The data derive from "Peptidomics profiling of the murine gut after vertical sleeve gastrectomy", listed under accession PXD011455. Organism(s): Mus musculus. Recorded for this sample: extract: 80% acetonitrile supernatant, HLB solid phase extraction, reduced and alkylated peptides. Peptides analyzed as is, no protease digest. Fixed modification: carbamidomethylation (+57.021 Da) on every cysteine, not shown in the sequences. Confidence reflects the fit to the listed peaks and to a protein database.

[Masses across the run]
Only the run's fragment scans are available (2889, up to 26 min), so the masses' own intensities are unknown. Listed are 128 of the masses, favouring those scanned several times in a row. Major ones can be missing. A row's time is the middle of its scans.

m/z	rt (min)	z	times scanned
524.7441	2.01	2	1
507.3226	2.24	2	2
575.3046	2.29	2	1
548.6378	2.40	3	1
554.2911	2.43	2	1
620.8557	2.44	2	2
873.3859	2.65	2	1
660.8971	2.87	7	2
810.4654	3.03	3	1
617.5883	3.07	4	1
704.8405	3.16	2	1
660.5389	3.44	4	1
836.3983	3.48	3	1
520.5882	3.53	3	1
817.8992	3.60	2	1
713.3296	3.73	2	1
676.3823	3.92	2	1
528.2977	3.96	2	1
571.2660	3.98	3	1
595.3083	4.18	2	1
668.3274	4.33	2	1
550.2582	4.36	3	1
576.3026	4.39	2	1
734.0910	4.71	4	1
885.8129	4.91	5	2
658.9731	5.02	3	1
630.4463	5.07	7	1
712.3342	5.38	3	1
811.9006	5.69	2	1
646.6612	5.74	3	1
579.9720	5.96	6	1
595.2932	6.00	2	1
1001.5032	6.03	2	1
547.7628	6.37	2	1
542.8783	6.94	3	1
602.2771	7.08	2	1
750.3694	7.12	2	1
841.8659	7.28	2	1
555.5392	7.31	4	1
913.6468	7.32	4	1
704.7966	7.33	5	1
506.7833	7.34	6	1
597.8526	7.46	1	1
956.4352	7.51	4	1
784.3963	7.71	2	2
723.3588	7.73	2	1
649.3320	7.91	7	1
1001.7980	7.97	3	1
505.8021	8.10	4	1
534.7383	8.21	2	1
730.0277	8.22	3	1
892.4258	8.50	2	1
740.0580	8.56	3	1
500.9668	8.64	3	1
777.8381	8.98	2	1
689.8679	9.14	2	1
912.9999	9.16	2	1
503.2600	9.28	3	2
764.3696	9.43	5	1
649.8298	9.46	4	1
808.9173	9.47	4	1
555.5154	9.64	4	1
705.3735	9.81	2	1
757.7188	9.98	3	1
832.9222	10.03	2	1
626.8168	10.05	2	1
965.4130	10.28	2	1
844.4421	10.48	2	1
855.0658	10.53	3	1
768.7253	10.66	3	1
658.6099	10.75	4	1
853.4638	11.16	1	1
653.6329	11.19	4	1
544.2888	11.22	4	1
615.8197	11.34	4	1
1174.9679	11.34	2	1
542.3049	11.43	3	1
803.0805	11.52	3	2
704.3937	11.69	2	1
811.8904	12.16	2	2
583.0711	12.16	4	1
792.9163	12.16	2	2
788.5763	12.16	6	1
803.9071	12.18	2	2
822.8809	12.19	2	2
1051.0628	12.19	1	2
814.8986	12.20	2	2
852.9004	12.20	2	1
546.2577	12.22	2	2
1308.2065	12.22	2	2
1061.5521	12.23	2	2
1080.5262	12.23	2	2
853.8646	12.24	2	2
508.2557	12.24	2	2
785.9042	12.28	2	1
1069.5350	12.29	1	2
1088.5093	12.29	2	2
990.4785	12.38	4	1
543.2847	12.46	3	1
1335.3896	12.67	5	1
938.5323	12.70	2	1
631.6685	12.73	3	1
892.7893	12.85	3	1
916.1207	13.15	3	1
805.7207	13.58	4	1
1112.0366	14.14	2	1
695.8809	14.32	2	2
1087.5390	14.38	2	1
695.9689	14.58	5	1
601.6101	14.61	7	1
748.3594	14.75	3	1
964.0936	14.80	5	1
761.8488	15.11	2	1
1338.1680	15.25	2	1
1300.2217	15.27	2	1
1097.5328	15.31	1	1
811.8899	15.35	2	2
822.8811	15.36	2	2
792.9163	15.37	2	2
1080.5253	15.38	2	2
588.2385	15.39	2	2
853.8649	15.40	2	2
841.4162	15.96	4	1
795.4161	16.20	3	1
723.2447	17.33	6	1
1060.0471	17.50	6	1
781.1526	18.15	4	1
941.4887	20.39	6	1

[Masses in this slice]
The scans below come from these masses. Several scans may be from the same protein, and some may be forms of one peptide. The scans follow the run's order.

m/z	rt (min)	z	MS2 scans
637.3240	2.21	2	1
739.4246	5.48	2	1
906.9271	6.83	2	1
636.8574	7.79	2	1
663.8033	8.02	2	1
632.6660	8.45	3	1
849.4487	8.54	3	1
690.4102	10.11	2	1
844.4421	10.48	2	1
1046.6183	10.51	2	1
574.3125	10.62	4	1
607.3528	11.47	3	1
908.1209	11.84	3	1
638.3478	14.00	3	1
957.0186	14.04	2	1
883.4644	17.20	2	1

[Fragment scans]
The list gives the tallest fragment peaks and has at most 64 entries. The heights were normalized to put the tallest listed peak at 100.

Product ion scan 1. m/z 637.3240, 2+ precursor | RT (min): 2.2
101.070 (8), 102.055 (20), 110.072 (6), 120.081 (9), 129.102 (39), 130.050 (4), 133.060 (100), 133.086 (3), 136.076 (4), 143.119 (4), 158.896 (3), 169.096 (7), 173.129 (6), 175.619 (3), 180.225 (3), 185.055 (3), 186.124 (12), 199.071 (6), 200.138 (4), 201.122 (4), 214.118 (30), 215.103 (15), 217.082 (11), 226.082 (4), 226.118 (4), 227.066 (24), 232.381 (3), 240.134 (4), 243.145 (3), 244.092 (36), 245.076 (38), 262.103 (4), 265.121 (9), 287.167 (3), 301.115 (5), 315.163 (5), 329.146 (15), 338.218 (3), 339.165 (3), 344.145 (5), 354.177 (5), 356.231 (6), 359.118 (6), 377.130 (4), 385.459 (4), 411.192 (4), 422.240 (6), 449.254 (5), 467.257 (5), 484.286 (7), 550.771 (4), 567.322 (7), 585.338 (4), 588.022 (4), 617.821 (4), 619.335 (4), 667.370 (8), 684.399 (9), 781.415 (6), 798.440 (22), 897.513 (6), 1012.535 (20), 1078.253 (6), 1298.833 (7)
Sequences that fit: {"KNLQTVNVDEN": "secure"}
Peak annotations: 133.060 [y1+]; 262.103 [y2+]; 377.130 [y3+]; 243.145 [b2+]; 356.231 [b3+]; 484.286 [b4+]; 585.338 [b5+]; 684.399 [b6+]; 798.440 [b7+]; 897.513 [b8+]; 449.254 [b8++]; 1012.535 [b9+]; 244.092 [y2-H2O+]; 245.076 [y2-NH3+]; 359.118 [y3-H2O+]; 226.118 [b2-NH3+]; 338.218 [b3-H2O+]; 467.257 [b4-NH3+]; 567.322 [b5-H2O+]; 667.370 [b6-NH3+]; 781.415 [b7-NH3+]; 173.129 [int TV-CO]; 186.124 [int VN-CO]; 201.122 [int TV]; 214.118 [int VN]; 215.103 [int VD]; 315.163 [int TVN]; 329.146 [int NVD]; 344.145 [int VDE]; 101.070 [immonium Q]; 102.055 [immonium E]

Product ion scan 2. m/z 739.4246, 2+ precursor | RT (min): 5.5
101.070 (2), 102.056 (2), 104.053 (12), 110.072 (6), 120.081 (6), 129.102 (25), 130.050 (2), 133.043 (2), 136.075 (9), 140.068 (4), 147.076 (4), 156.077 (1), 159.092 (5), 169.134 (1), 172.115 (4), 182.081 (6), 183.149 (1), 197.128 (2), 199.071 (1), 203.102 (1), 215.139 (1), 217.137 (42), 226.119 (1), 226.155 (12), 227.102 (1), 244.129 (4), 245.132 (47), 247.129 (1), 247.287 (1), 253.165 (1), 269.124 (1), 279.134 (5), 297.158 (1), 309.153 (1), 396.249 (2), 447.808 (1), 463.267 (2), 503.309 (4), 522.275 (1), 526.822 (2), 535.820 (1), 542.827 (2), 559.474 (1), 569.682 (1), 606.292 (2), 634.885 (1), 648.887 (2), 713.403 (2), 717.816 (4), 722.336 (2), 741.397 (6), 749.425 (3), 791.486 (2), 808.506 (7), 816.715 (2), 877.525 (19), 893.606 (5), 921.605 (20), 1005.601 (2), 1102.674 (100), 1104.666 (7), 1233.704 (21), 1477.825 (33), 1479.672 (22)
Sequences that fit: {"MLMPKKNRIAIY": "secure"}
Peak annotations: 182.081 [y1+]; 749.425 [y6+]; 877.525 [y7+]; 503.309 [y8++]; 1102.674 [y9+]; 1233.704 [y10+]; 245.132 [b2+]; 648.887 [b11++]; 217.137 [a2+]; 226.155 [int PK]; 104.053 [immonium M]; 136.075 [immonium Y]

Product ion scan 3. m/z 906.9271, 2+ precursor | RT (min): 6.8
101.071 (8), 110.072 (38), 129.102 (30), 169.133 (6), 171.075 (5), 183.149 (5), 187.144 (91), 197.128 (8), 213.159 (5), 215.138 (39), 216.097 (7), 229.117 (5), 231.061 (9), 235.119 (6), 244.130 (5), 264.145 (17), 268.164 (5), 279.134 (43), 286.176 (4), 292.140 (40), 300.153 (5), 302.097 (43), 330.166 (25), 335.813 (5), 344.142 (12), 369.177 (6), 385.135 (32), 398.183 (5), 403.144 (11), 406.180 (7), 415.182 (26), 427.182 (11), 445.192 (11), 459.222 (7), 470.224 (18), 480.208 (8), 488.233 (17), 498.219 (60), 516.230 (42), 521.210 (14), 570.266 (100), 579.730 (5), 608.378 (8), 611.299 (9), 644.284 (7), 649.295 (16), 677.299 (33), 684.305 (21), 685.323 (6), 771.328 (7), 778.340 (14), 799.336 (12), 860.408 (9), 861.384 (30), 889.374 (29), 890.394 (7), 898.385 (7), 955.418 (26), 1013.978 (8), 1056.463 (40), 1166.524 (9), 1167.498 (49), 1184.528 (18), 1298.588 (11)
Sequences that fit: {"TLDDAIQTGVDNPGHPY": "secure"}
Peak annotations: 279.134 [y2+]; 570.266 [y5+]; 684.305 [y6+]; 799.336 [y7+]; 955.418 [y9+]; 1056.463 [y10+]; 1184.528 [y11+]; 215.138 [b2+]; 330.166 [b3+]; 445.192 [b4+]; 516.230 [b5+]; 398.183 [y3-H2O+]; 1166.524 [y11-H2O+]; 1167.498 [y11-NH3+]; 197.128 [b2-H2O+]; 427.182 [b4-H2O+]; 498.219 [b5-H2O+]; 611.299 [b6-H2O+]; 187.144 [a2+]; 488.233 [a5+]; 229.117 [int LD]; 231.061 [int DD]; 235.119 [int HP]; 292.140 [int PGH]; 300.153 [int DAI]; 302.097 [int DDA]; 344.142 [int LDD]; 406.180 [int NPGH]; 415.182 [int LDDA]; 101.071 [immonium Q]; 110.072 [immonium H]

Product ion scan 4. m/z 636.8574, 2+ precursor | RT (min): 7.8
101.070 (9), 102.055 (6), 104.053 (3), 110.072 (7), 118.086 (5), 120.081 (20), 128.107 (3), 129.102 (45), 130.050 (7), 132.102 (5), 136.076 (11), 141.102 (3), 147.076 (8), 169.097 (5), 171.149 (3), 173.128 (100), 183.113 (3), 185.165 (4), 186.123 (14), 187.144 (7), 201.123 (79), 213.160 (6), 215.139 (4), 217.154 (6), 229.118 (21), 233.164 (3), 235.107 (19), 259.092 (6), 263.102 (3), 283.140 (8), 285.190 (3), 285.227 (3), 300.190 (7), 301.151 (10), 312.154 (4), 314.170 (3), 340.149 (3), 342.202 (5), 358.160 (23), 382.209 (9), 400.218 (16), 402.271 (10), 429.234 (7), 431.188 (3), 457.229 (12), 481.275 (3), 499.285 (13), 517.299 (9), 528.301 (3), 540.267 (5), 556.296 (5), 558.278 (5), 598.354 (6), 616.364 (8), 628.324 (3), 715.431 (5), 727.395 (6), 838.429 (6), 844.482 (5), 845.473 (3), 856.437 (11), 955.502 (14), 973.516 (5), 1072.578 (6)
Sequences that fit: {"TVVEEVVDGKVV": "secure"}
Peak annotations: 118.086 [y1+]; 217.154 [y2+]; 402.271 [y4+]; 517.299 [y5+]; 616.364 [y6+]; 715.431 [y7+]; 844.482 [y8+]; 973.516 [y9+]; 1072.578 [y10+]; 201.123 [b2+]; 300.190 [b3+]; 429.234 [b4+]; 558.278 [b5+]; 499.285 [y5-H2O+]; 598.354 [y6-H2O+]; 955.502 [y9-H2O+]; 183.113 [b2-H2O+]; 540.267 [b5-H2O+]; 173.128 [a2+]; 186.123 [int GK]; 229.118 [int VE]; 259.092 [int EE]; 285.190 [int GKV]; 301.151 [int DGK]; 314.170 [int VVD]; 340.149 [int VEE-H2O]; 358.160 [int VEE]; 400.218 [int VDGK]; 457.229 [int VVEE]; 102.055 [immonium E]

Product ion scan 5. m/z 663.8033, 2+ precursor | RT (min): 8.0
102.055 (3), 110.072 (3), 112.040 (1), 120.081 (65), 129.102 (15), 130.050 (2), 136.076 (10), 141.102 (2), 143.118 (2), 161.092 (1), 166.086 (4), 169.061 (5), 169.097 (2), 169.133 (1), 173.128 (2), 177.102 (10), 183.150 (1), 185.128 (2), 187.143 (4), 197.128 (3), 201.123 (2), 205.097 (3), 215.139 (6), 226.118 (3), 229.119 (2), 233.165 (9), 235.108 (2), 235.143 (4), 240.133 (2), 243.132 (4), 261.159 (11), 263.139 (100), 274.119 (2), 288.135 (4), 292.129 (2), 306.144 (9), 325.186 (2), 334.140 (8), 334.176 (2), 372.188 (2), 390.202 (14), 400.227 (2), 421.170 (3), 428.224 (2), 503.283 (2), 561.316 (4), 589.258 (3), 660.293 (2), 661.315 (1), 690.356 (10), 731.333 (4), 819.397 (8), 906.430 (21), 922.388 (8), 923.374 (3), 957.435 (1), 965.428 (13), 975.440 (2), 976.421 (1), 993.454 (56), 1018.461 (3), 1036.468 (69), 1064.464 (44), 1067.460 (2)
Sequences that fit: {"(ac)-SGFSSEERAAPF": "secure"}
Peak annotations: 166.086 [y1+]; 263.139 [y2+]; 334.176 [y3+]; 561.316 [y5+]; 690.356 [y6+]; 819.397 [y7+]; 906.430 [y8+]; 993.454 [y9+]; 130.050 [b1+]; 334.140 [b3+]; 421.170 [b4+]; 922.388 [b8+]; 1064.464 [b10+]; 169.061 [b2-H2O+]; 102.055 [a1+]; 306.144 [a3+]; 1036.468 [a10+]; 141.102 [int AP-CO]; 169.097 [int AP]; 177.102 [int GF-CO]; 205.097 [int GF]; 235.108 [int FS]; 240.133 [int AAP]; 274.119 [int GFS-H2O]; 292.129 [int GFS]; 428.224 [int ERAA]; 120.081 [immonium F]

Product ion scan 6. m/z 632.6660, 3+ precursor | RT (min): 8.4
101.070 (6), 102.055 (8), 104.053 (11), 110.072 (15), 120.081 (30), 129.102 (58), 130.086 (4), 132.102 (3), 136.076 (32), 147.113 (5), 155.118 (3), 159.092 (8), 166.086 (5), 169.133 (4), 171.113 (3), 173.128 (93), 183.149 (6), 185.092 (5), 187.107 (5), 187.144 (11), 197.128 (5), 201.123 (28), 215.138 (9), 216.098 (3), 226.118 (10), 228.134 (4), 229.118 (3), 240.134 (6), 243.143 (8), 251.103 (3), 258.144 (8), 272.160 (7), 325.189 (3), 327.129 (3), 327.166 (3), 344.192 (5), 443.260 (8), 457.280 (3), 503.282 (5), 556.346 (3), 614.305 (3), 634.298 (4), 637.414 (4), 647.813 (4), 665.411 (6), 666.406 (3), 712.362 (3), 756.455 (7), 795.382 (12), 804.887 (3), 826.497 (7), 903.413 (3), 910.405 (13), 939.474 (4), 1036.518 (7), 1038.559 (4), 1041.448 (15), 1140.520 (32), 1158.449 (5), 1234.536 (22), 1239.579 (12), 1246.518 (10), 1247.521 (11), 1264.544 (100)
Sequences that fit: {"SLITNKVVMDYENLEK": "secure"}
Peak annotations: 147.113 [y1+]; 503.282 [y4+]; 795.382 [y6+]; 910.405 [y7+]; 1041.448 [y8+]; 1140.520 [y9+]; 1239.579 [y10+]; 201.123 [b2+]; 756.455 [b7+]; 129.102 [y1-H2O+]; 130.086 [y1-NH3+]; 258.144 [y2-H2O+]; 243.143 [y4-H2O++]; 614.305 [y5-H2O+]; 173.128 [a2+]; 344.192 [int TNK]; 443.260 [int TNKV]; 102.055 [immonium E]; 104.053 [immonium M]; 136.076 [immonium Y]

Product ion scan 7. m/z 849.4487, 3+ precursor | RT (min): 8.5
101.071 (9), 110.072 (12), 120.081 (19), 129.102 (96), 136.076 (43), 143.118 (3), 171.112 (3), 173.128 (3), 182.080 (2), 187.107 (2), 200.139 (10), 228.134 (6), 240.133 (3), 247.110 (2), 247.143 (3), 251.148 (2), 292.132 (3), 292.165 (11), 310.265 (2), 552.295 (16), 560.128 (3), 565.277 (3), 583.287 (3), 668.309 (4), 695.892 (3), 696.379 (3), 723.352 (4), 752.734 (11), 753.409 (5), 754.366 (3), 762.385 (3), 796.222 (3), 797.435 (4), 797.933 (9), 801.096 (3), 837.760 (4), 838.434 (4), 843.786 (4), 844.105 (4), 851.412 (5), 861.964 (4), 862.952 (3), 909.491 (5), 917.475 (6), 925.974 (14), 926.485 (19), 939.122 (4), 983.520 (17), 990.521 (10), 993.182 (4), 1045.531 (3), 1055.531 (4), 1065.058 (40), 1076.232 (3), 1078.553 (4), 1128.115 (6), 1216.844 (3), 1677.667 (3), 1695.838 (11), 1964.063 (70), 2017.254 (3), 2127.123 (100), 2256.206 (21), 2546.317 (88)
Sequences that fit: {"GAYKYIQELWRKKQSDVMRF": "probable"}
Peak annotations: 552.295 [y4+]; 754.366 [y6+]; 797.435 [y12++]; 861.964 [y13++]; 925.974 [y14++]; 1964.063 [y15+]; 2127.123 [y16+]; 1128.115 [y17++]; 292.132 [b3+]; 583.287 [b5+]; 696.379 [b6+]; 917.475 [y14-NH3++]; 1055.531 [y16-NH3++]; 565.277 [b5-H2O+]; 101.071 [a2+]; 843.786 [precursor-NH3+++]; 292.165 [int YK]; 120.081 [immonium F]; 136.076 [immonium Y]

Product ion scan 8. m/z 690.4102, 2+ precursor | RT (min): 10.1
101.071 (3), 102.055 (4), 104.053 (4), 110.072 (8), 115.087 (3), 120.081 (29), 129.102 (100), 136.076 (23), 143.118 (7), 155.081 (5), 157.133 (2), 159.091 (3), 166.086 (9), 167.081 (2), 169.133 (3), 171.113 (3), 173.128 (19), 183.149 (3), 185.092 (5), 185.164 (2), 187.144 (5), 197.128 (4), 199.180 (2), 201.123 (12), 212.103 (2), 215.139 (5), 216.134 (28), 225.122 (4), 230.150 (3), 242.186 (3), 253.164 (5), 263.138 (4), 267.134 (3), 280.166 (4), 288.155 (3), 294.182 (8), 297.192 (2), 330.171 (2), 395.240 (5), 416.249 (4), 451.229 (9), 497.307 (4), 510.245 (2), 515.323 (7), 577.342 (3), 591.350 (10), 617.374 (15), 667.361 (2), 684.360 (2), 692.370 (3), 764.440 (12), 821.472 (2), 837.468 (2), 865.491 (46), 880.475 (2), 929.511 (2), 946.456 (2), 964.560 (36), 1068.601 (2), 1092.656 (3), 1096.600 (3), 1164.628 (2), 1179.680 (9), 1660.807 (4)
Sequences that fit: {"SLSKVTFPVRVF": "secure"}
Peak annotations: 166.086 [y1+]; 617.374 [y5+]; 764.440 [y6+]; 865.491 [y7+]; 964.560 [y8+]; 1092.656 [y9+]; 1179.680 [y10+]; 201.123 [b2+]; 288.155 [b3+]; 416.249 [b4+]; 515.323 [b5+]; 497.307 [b5-H2O+]; 173.128 [a2+]; 120.081 [immonium F]

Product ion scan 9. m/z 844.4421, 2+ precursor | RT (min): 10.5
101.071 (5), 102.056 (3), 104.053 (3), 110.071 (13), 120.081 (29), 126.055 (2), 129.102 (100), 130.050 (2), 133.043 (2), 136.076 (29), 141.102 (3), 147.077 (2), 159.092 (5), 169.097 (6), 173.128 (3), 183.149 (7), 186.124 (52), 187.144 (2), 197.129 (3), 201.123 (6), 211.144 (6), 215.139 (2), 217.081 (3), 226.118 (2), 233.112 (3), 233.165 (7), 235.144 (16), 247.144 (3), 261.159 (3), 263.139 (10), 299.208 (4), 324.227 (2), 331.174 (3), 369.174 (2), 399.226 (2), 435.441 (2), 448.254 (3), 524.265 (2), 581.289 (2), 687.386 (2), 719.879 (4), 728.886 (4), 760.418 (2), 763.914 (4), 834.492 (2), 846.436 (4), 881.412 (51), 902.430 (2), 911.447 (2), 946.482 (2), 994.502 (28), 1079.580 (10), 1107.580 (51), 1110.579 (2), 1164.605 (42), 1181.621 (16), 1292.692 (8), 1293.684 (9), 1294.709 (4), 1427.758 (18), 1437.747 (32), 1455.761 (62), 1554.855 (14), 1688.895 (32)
Sequences that fit: {"FLFRDSDILGKYVD": "secure"}
Peak annotations: 233.112 [y2+]; 524.265 [y4+]; 581.289 [y5+]; 261.159 [b2+]; 881.412 [b7+]; 994.502 [b8+]; 1107.580 [b9+]; 1164.605 [b10+]; 1292.692 [b11+]; 1455.761 [b12+]; 1437.747 [b12-H2O+]; 719.879 [b12-NH3++]; 233.165 [a2+]; 1079.580 [a9+]; 1427.758 [a12+]; 186.124 [int GK]; 235.144 [int YV-CO]; 263.139 [int YV]; 299.208 [int LGK]; 448.254 [int GKYV]; 120.081 [immonium F]; 136.076 [immonium Y]

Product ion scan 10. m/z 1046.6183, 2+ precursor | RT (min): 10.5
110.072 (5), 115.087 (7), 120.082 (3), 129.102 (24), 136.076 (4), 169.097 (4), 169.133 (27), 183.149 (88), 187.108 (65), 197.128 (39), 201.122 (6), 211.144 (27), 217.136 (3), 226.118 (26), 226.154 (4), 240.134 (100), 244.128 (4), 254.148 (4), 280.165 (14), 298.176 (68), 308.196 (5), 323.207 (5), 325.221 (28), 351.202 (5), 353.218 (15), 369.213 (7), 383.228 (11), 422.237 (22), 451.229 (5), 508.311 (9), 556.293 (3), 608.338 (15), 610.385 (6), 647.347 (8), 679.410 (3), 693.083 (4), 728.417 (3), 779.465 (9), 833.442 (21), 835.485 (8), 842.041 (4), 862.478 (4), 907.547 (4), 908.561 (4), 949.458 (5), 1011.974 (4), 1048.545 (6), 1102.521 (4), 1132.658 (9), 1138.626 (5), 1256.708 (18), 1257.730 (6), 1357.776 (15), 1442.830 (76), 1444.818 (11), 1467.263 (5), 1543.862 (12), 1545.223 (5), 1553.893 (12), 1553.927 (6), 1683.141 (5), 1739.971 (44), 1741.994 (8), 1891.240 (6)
Sequences that fit: {"AAPIPVTPIGTLKPQPQPVPA": "probable"}
Peak annotations: 187.108 [y2+]; 383.228 [y4+]; 608.338 [y6+]; 833.442 [y8+]; 1442.830 [y14+]; 1543.862 [y15+]; 1739.971 [y17+]; 240.134 [b3+]; 353.218 [b4+]; 169.097 [y2-H2O+]; 115.087 [a2+]; 325.221 [a4+]; 280.165 [int PVT-H2O]; 298.176 [int PVT]; 308.196 [int PIP]; 369.213 [int TPIG]; 422.237 [int PQPV]; 451.229 [int PQPQ]; 508.311 [int PIPVT]; 647.347 [int PQPQPV]

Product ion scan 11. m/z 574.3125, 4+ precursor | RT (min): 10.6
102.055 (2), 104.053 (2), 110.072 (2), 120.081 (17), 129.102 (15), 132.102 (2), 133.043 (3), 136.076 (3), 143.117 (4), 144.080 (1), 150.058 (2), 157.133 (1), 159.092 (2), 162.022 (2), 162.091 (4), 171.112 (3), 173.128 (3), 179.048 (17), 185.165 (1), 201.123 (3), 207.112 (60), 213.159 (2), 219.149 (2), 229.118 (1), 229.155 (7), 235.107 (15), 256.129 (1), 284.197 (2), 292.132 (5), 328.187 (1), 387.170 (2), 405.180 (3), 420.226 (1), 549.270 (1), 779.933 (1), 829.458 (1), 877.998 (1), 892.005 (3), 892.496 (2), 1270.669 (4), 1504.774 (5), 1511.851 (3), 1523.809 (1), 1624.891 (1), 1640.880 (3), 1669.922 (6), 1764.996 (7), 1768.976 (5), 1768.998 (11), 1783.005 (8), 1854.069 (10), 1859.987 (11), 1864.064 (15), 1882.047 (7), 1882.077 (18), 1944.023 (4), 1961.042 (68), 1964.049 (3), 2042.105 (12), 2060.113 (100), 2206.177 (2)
Sequences that fit: {"SFVTTAEREIVRDIKEKLC": "secure"}
Peak annotations: 179.048 [y1+]; 292.132 [y2+]; 420.226 [y3+]; 549.270 [y4+]; 779.933 [y12++]; 1859.987 [y15+]; 1961.042 [y16+]; 2060.113 [y17+]; 235.107 [b2+]; 1504.774 [b13+]; 1944.023 [y16-NH3+]; 2042.105 [y17-H2O+]; 207.112 [a2+]; 173.128 [int VT-CO]; 185.165 [int IV-CO]; 201.123 [int VT]; 213.159 [int IV]; 229.118 [int DI]; 102.055 [immonium E]; 120.081 [immonium F]; 133.043 [immonium C(cam)]

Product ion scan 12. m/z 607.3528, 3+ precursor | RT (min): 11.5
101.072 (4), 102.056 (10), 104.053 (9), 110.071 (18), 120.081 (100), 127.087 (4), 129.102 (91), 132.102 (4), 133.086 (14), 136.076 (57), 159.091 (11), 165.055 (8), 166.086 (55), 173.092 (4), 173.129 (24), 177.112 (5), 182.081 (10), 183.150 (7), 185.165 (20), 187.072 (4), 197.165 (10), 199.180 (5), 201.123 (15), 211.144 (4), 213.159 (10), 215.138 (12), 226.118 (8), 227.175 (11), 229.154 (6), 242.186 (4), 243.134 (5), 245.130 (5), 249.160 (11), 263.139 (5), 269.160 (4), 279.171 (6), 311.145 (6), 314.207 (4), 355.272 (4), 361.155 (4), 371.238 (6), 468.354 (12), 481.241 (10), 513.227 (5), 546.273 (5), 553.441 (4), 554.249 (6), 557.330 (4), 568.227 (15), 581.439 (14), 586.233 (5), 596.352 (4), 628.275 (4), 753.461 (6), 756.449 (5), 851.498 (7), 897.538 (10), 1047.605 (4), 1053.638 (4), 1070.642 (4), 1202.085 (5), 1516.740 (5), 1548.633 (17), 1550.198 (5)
Sequences that fit: {"KLLLIGDSGVGKTCVLF": "secure"}
Peak annotations: 166.086 [y1+]; 279.171 [y2+]; 242.186 [b2+]; 355.272 [b3+]; 468.354 [b4+]; 581.439 [b5+]; 897.538 [b9+]; 1053.638 [b11+]; 553.441 [a5+]; 361.155 [int TCV]; 120.081 [immonium F]

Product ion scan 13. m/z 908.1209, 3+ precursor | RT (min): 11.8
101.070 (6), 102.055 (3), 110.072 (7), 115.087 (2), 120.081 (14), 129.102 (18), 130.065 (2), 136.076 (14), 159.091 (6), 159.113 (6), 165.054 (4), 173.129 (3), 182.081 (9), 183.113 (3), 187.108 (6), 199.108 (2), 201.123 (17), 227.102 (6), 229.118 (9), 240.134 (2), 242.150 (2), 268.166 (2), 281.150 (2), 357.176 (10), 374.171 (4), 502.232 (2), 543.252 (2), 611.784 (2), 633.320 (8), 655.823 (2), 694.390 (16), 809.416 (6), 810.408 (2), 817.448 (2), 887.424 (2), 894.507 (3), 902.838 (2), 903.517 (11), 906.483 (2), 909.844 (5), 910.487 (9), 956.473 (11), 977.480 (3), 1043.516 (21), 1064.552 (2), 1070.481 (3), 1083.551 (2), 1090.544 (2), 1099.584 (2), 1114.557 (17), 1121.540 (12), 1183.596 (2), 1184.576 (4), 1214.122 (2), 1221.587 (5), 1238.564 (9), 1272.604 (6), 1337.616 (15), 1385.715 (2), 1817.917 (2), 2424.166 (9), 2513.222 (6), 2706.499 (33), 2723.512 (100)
Sequences that fit: {"DIQWCPRNPAVLSAASFDGRISVY": "secure"}
Peak annotations: 182.081 [y1+]; 281.150 [y2+]; 694.390 [y6+]; 809.416 [y7+]; 956.473 [y8+]; 1043.516 [y9+]; 1114.557 [y10+]; 1272.604 [y12+]; 1385.715 [y13+]; 1090.544 [y20++]; 1183.596 [y21++]; 229.118 [b2+]; 357.176 [b3+]; 543.252 [b4+]; 1070.481 [b8+]; 1238.564 [b10+]; 1337.616 [b11+]; 1121.540 [b20++]; 1221.587 [b22++]; 2424.166 [b22-H2O+]; 201.123 [a2+]; 159.113 [int SV-CO]; 187.108 [int SV]; 242.150 [int IQ]; 268.166 [int PAV]; 101.070 [immonium Q]; 120.081 [immonium F]; 136.076 [immonium Y]; 159.091 [immonium W]

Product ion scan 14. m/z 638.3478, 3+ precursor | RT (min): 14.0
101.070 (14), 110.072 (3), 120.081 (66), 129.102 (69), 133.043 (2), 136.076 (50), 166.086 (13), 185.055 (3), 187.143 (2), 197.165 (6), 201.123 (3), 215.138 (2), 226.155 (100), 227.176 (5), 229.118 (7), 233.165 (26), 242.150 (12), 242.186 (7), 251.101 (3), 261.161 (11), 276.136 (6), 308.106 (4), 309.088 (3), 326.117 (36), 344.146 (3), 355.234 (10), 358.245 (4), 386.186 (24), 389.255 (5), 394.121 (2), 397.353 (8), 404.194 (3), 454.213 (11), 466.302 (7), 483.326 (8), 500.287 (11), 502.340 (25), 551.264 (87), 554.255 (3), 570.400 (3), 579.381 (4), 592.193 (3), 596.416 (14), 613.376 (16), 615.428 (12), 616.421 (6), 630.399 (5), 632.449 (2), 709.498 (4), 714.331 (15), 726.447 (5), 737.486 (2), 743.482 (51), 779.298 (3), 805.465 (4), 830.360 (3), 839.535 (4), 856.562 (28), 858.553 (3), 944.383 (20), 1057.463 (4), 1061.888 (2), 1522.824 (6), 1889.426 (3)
Sequences that fit: {"FLKIIQLLDDYPKCF": "secure"}
Peak annotations: 166.086 [y1+]; 326.117 [y2+]; 454.213 [y3+]; 551.264 [y4+]; 276.136 [y4++]; 714.331 [y5+]; 944.383 [y7+]; 1057.463 [y8+]; 261.161 [b2+]; 389.255 [b3+]; 502.340 [b4+]; 615.428 [b5+]; 743.482 [b6+]; 856.562 [b7+]; 308.106 [y2-H2O+]; 726.447 [b6-NH3+]; 839.535 [b7-NH3+]; 233.165 [a2+]; 201.123 [int LD-CO]; 226.155 [int PK]; 227.176 [int II]; 229.118 [int LD]; 242.150 [int IQ]; 242.186 [int LK]; 344.146 [int LDD]; 355.234 [int IIQ]; 386.186 [int PKC]; 483.326 [int KIIQ]; 101.070 [immonium Q]; 120.081 [immonium F]; 133.043 [immonium C(cam)]; 136.076 [immonium Y]

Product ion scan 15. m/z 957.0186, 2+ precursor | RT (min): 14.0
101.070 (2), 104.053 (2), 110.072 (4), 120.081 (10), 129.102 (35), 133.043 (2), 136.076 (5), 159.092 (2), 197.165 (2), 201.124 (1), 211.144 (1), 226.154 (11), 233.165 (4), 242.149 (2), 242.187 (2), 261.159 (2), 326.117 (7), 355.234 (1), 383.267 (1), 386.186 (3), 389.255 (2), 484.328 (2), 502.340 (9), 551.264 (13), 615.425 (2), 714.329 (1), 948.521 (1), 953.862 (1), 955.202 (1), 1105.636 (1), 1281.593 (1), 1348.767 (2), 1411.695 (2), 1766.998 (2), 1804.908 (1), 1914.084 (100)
The same neutral mass as scan 14, in a different charge state and at about the same time. Recurring here: scan 14's b2+, b3+, b4+, b5+, y2+, y4+ and y5+.
Sequences that fit: {"FLKIIQLLDDYPKCF": "secure"}
Peak annotations: 326.117 [y2+]; 551.264 [y4+]; 714.329 [y5+]; 1411.695 [y11+]; 261.159 [b2+]; 389.255 [b3+]; 502.340 [b4+]; 615.425 [b5+]; 1281.593 [y10-NH3+]; 484.328 [b4-H2O+]; 233.165 [a2+]; 355.234 [int IIQ]; 386.186 [int PKC]; 101.070 [immonium Q]; 120.081 [immonium F]; 133.043 [immonium C(cam)]; 136.076 [immonium Y]

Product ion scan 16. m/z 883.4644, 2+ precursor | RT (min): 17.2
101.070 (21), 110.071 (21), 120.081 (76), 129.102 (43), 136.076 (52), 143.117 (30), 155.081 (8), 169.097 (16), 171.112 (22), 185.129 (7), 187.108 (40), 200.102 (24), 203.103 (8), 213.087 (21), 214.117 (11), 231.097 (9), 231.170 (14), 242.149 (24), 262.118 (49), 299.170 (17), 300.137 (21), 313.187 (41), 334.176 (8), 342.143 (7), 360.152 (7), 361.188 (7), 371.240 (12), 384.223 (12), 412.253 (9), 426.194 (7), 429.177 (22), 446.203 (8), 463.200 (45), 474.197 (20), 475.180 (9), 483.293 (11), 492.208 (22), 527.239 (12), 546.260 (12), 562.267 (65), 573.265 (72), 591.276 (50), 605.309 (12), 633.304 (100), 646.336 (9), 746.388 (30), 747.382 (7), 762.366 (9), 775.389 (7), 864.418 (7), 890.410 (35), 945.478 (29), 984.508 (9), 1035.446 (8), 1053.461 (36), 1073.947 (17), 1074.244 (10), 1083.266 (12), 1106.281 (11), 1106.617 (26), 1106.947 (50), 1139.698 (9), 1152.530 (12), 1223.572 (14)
Sequences that fit: {"ETFNVPAMYVAIQAVL": "secure"}
Peak annotations: 231.170 [y2+]; 231.097 [b2+]; 492.208 [b4+]; 591.276 [b5+]; 890.410 [b8+]; 1053.461 [b9+]; 1152.530 [b10+]; 1223.572 [b11+]; 412.253 [y4-H2O+]; 213.087 [b2-H2O+]; 360.152 [b3-H2O+]; 474.197 [b4-H2O+]; 475.180 [b4-NH3+]; 573.265 [b5-H2O+]; 203.103 [a2+]; 299.170 [int QAV]; 300.137 [int PAM]; 313.187 [int AIQ]; 334.176 [int YVA]; 361.188 [int FNV]; 384.223 [int AIQA]; 463.200 [int PAMY]; 562.267 [int PAMYV]; 633.304 [int PAMYVA]; 101.070 [immonium Q]; 120.081 [immonium F]; 136.076 [immonium Y]

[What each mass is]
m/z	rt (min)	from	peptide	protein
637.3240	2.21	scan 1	KNLQTVNVDEN	Rpl31
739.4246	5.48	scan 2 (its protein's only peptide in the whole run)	MLMPKKNRIAIY	Rps10 (rests on one peptide)
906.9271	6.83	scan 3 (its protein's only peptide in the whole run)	TLDDAIQTGVDNPGHPY	Ckb (rests on one peptide)
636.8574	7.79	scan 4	TVVEEVVDGKVV	Krt20 (or a close relative)
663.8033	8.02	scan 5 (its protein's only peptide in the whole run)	(ac)-SGFSSEERAAPF	Ppa1 (rests on one peptide)
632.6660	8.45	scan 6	SLITNKVVMDYENLEK	Pnp
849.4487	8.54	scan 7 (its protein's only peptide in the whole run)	GAYKYIQELWRKKQSDVMRF	Rpl15 (rests on one peptide)
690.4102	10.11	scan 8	SLSKVTFPVRVF	Pnp
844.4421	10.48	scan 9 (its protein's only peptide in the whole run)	FLFRDSDILGKYVD	Hspe1 (rests on one peptide)
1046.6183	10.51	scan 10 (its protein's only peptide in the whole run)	AAPIPVTPIGTLKPQPQPVPA	Lpp (rests on one peptide)
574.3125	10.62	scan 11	SFVTTAEREIVRDIKEKLC	Acta2 (or a close relative)
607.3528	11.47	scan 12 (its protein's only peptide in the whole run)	KLLLIGDSGVGKTCVLF	Rab8a (or a close relative) (rests on one peptide)
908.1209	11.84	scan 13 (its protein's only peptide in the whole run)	DIQWCPRNPAVLSAASFDGRISVY	Sec31a (rests on one peptide)
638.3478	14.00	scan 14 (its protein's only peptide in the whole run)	FLKIIQLLDDYPKCF	Rplp0 (rests on one peptide)
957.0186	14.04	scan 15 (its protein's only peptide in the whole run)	FLKIIQLLDDYPKCF	Rplp0 (rests on one peptide)
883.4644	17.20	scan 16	ETFNVPAMYVAIQAVL	Acta2 (or a close relative)

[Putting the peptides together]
- Scans 6 and 8: 2 peptides of Purine nucleoside phosphorylase (Pnp, P23492). These scans cover residues 92-103 and 239-254 of its 289 residues.
- Scans 11 and 16: 2 peptides of Actin, aortic smooth muscle (Acta2, P62737). These scans cover residues 127-142 and 201-219 of its 377 residues. Each could also come from a close relative.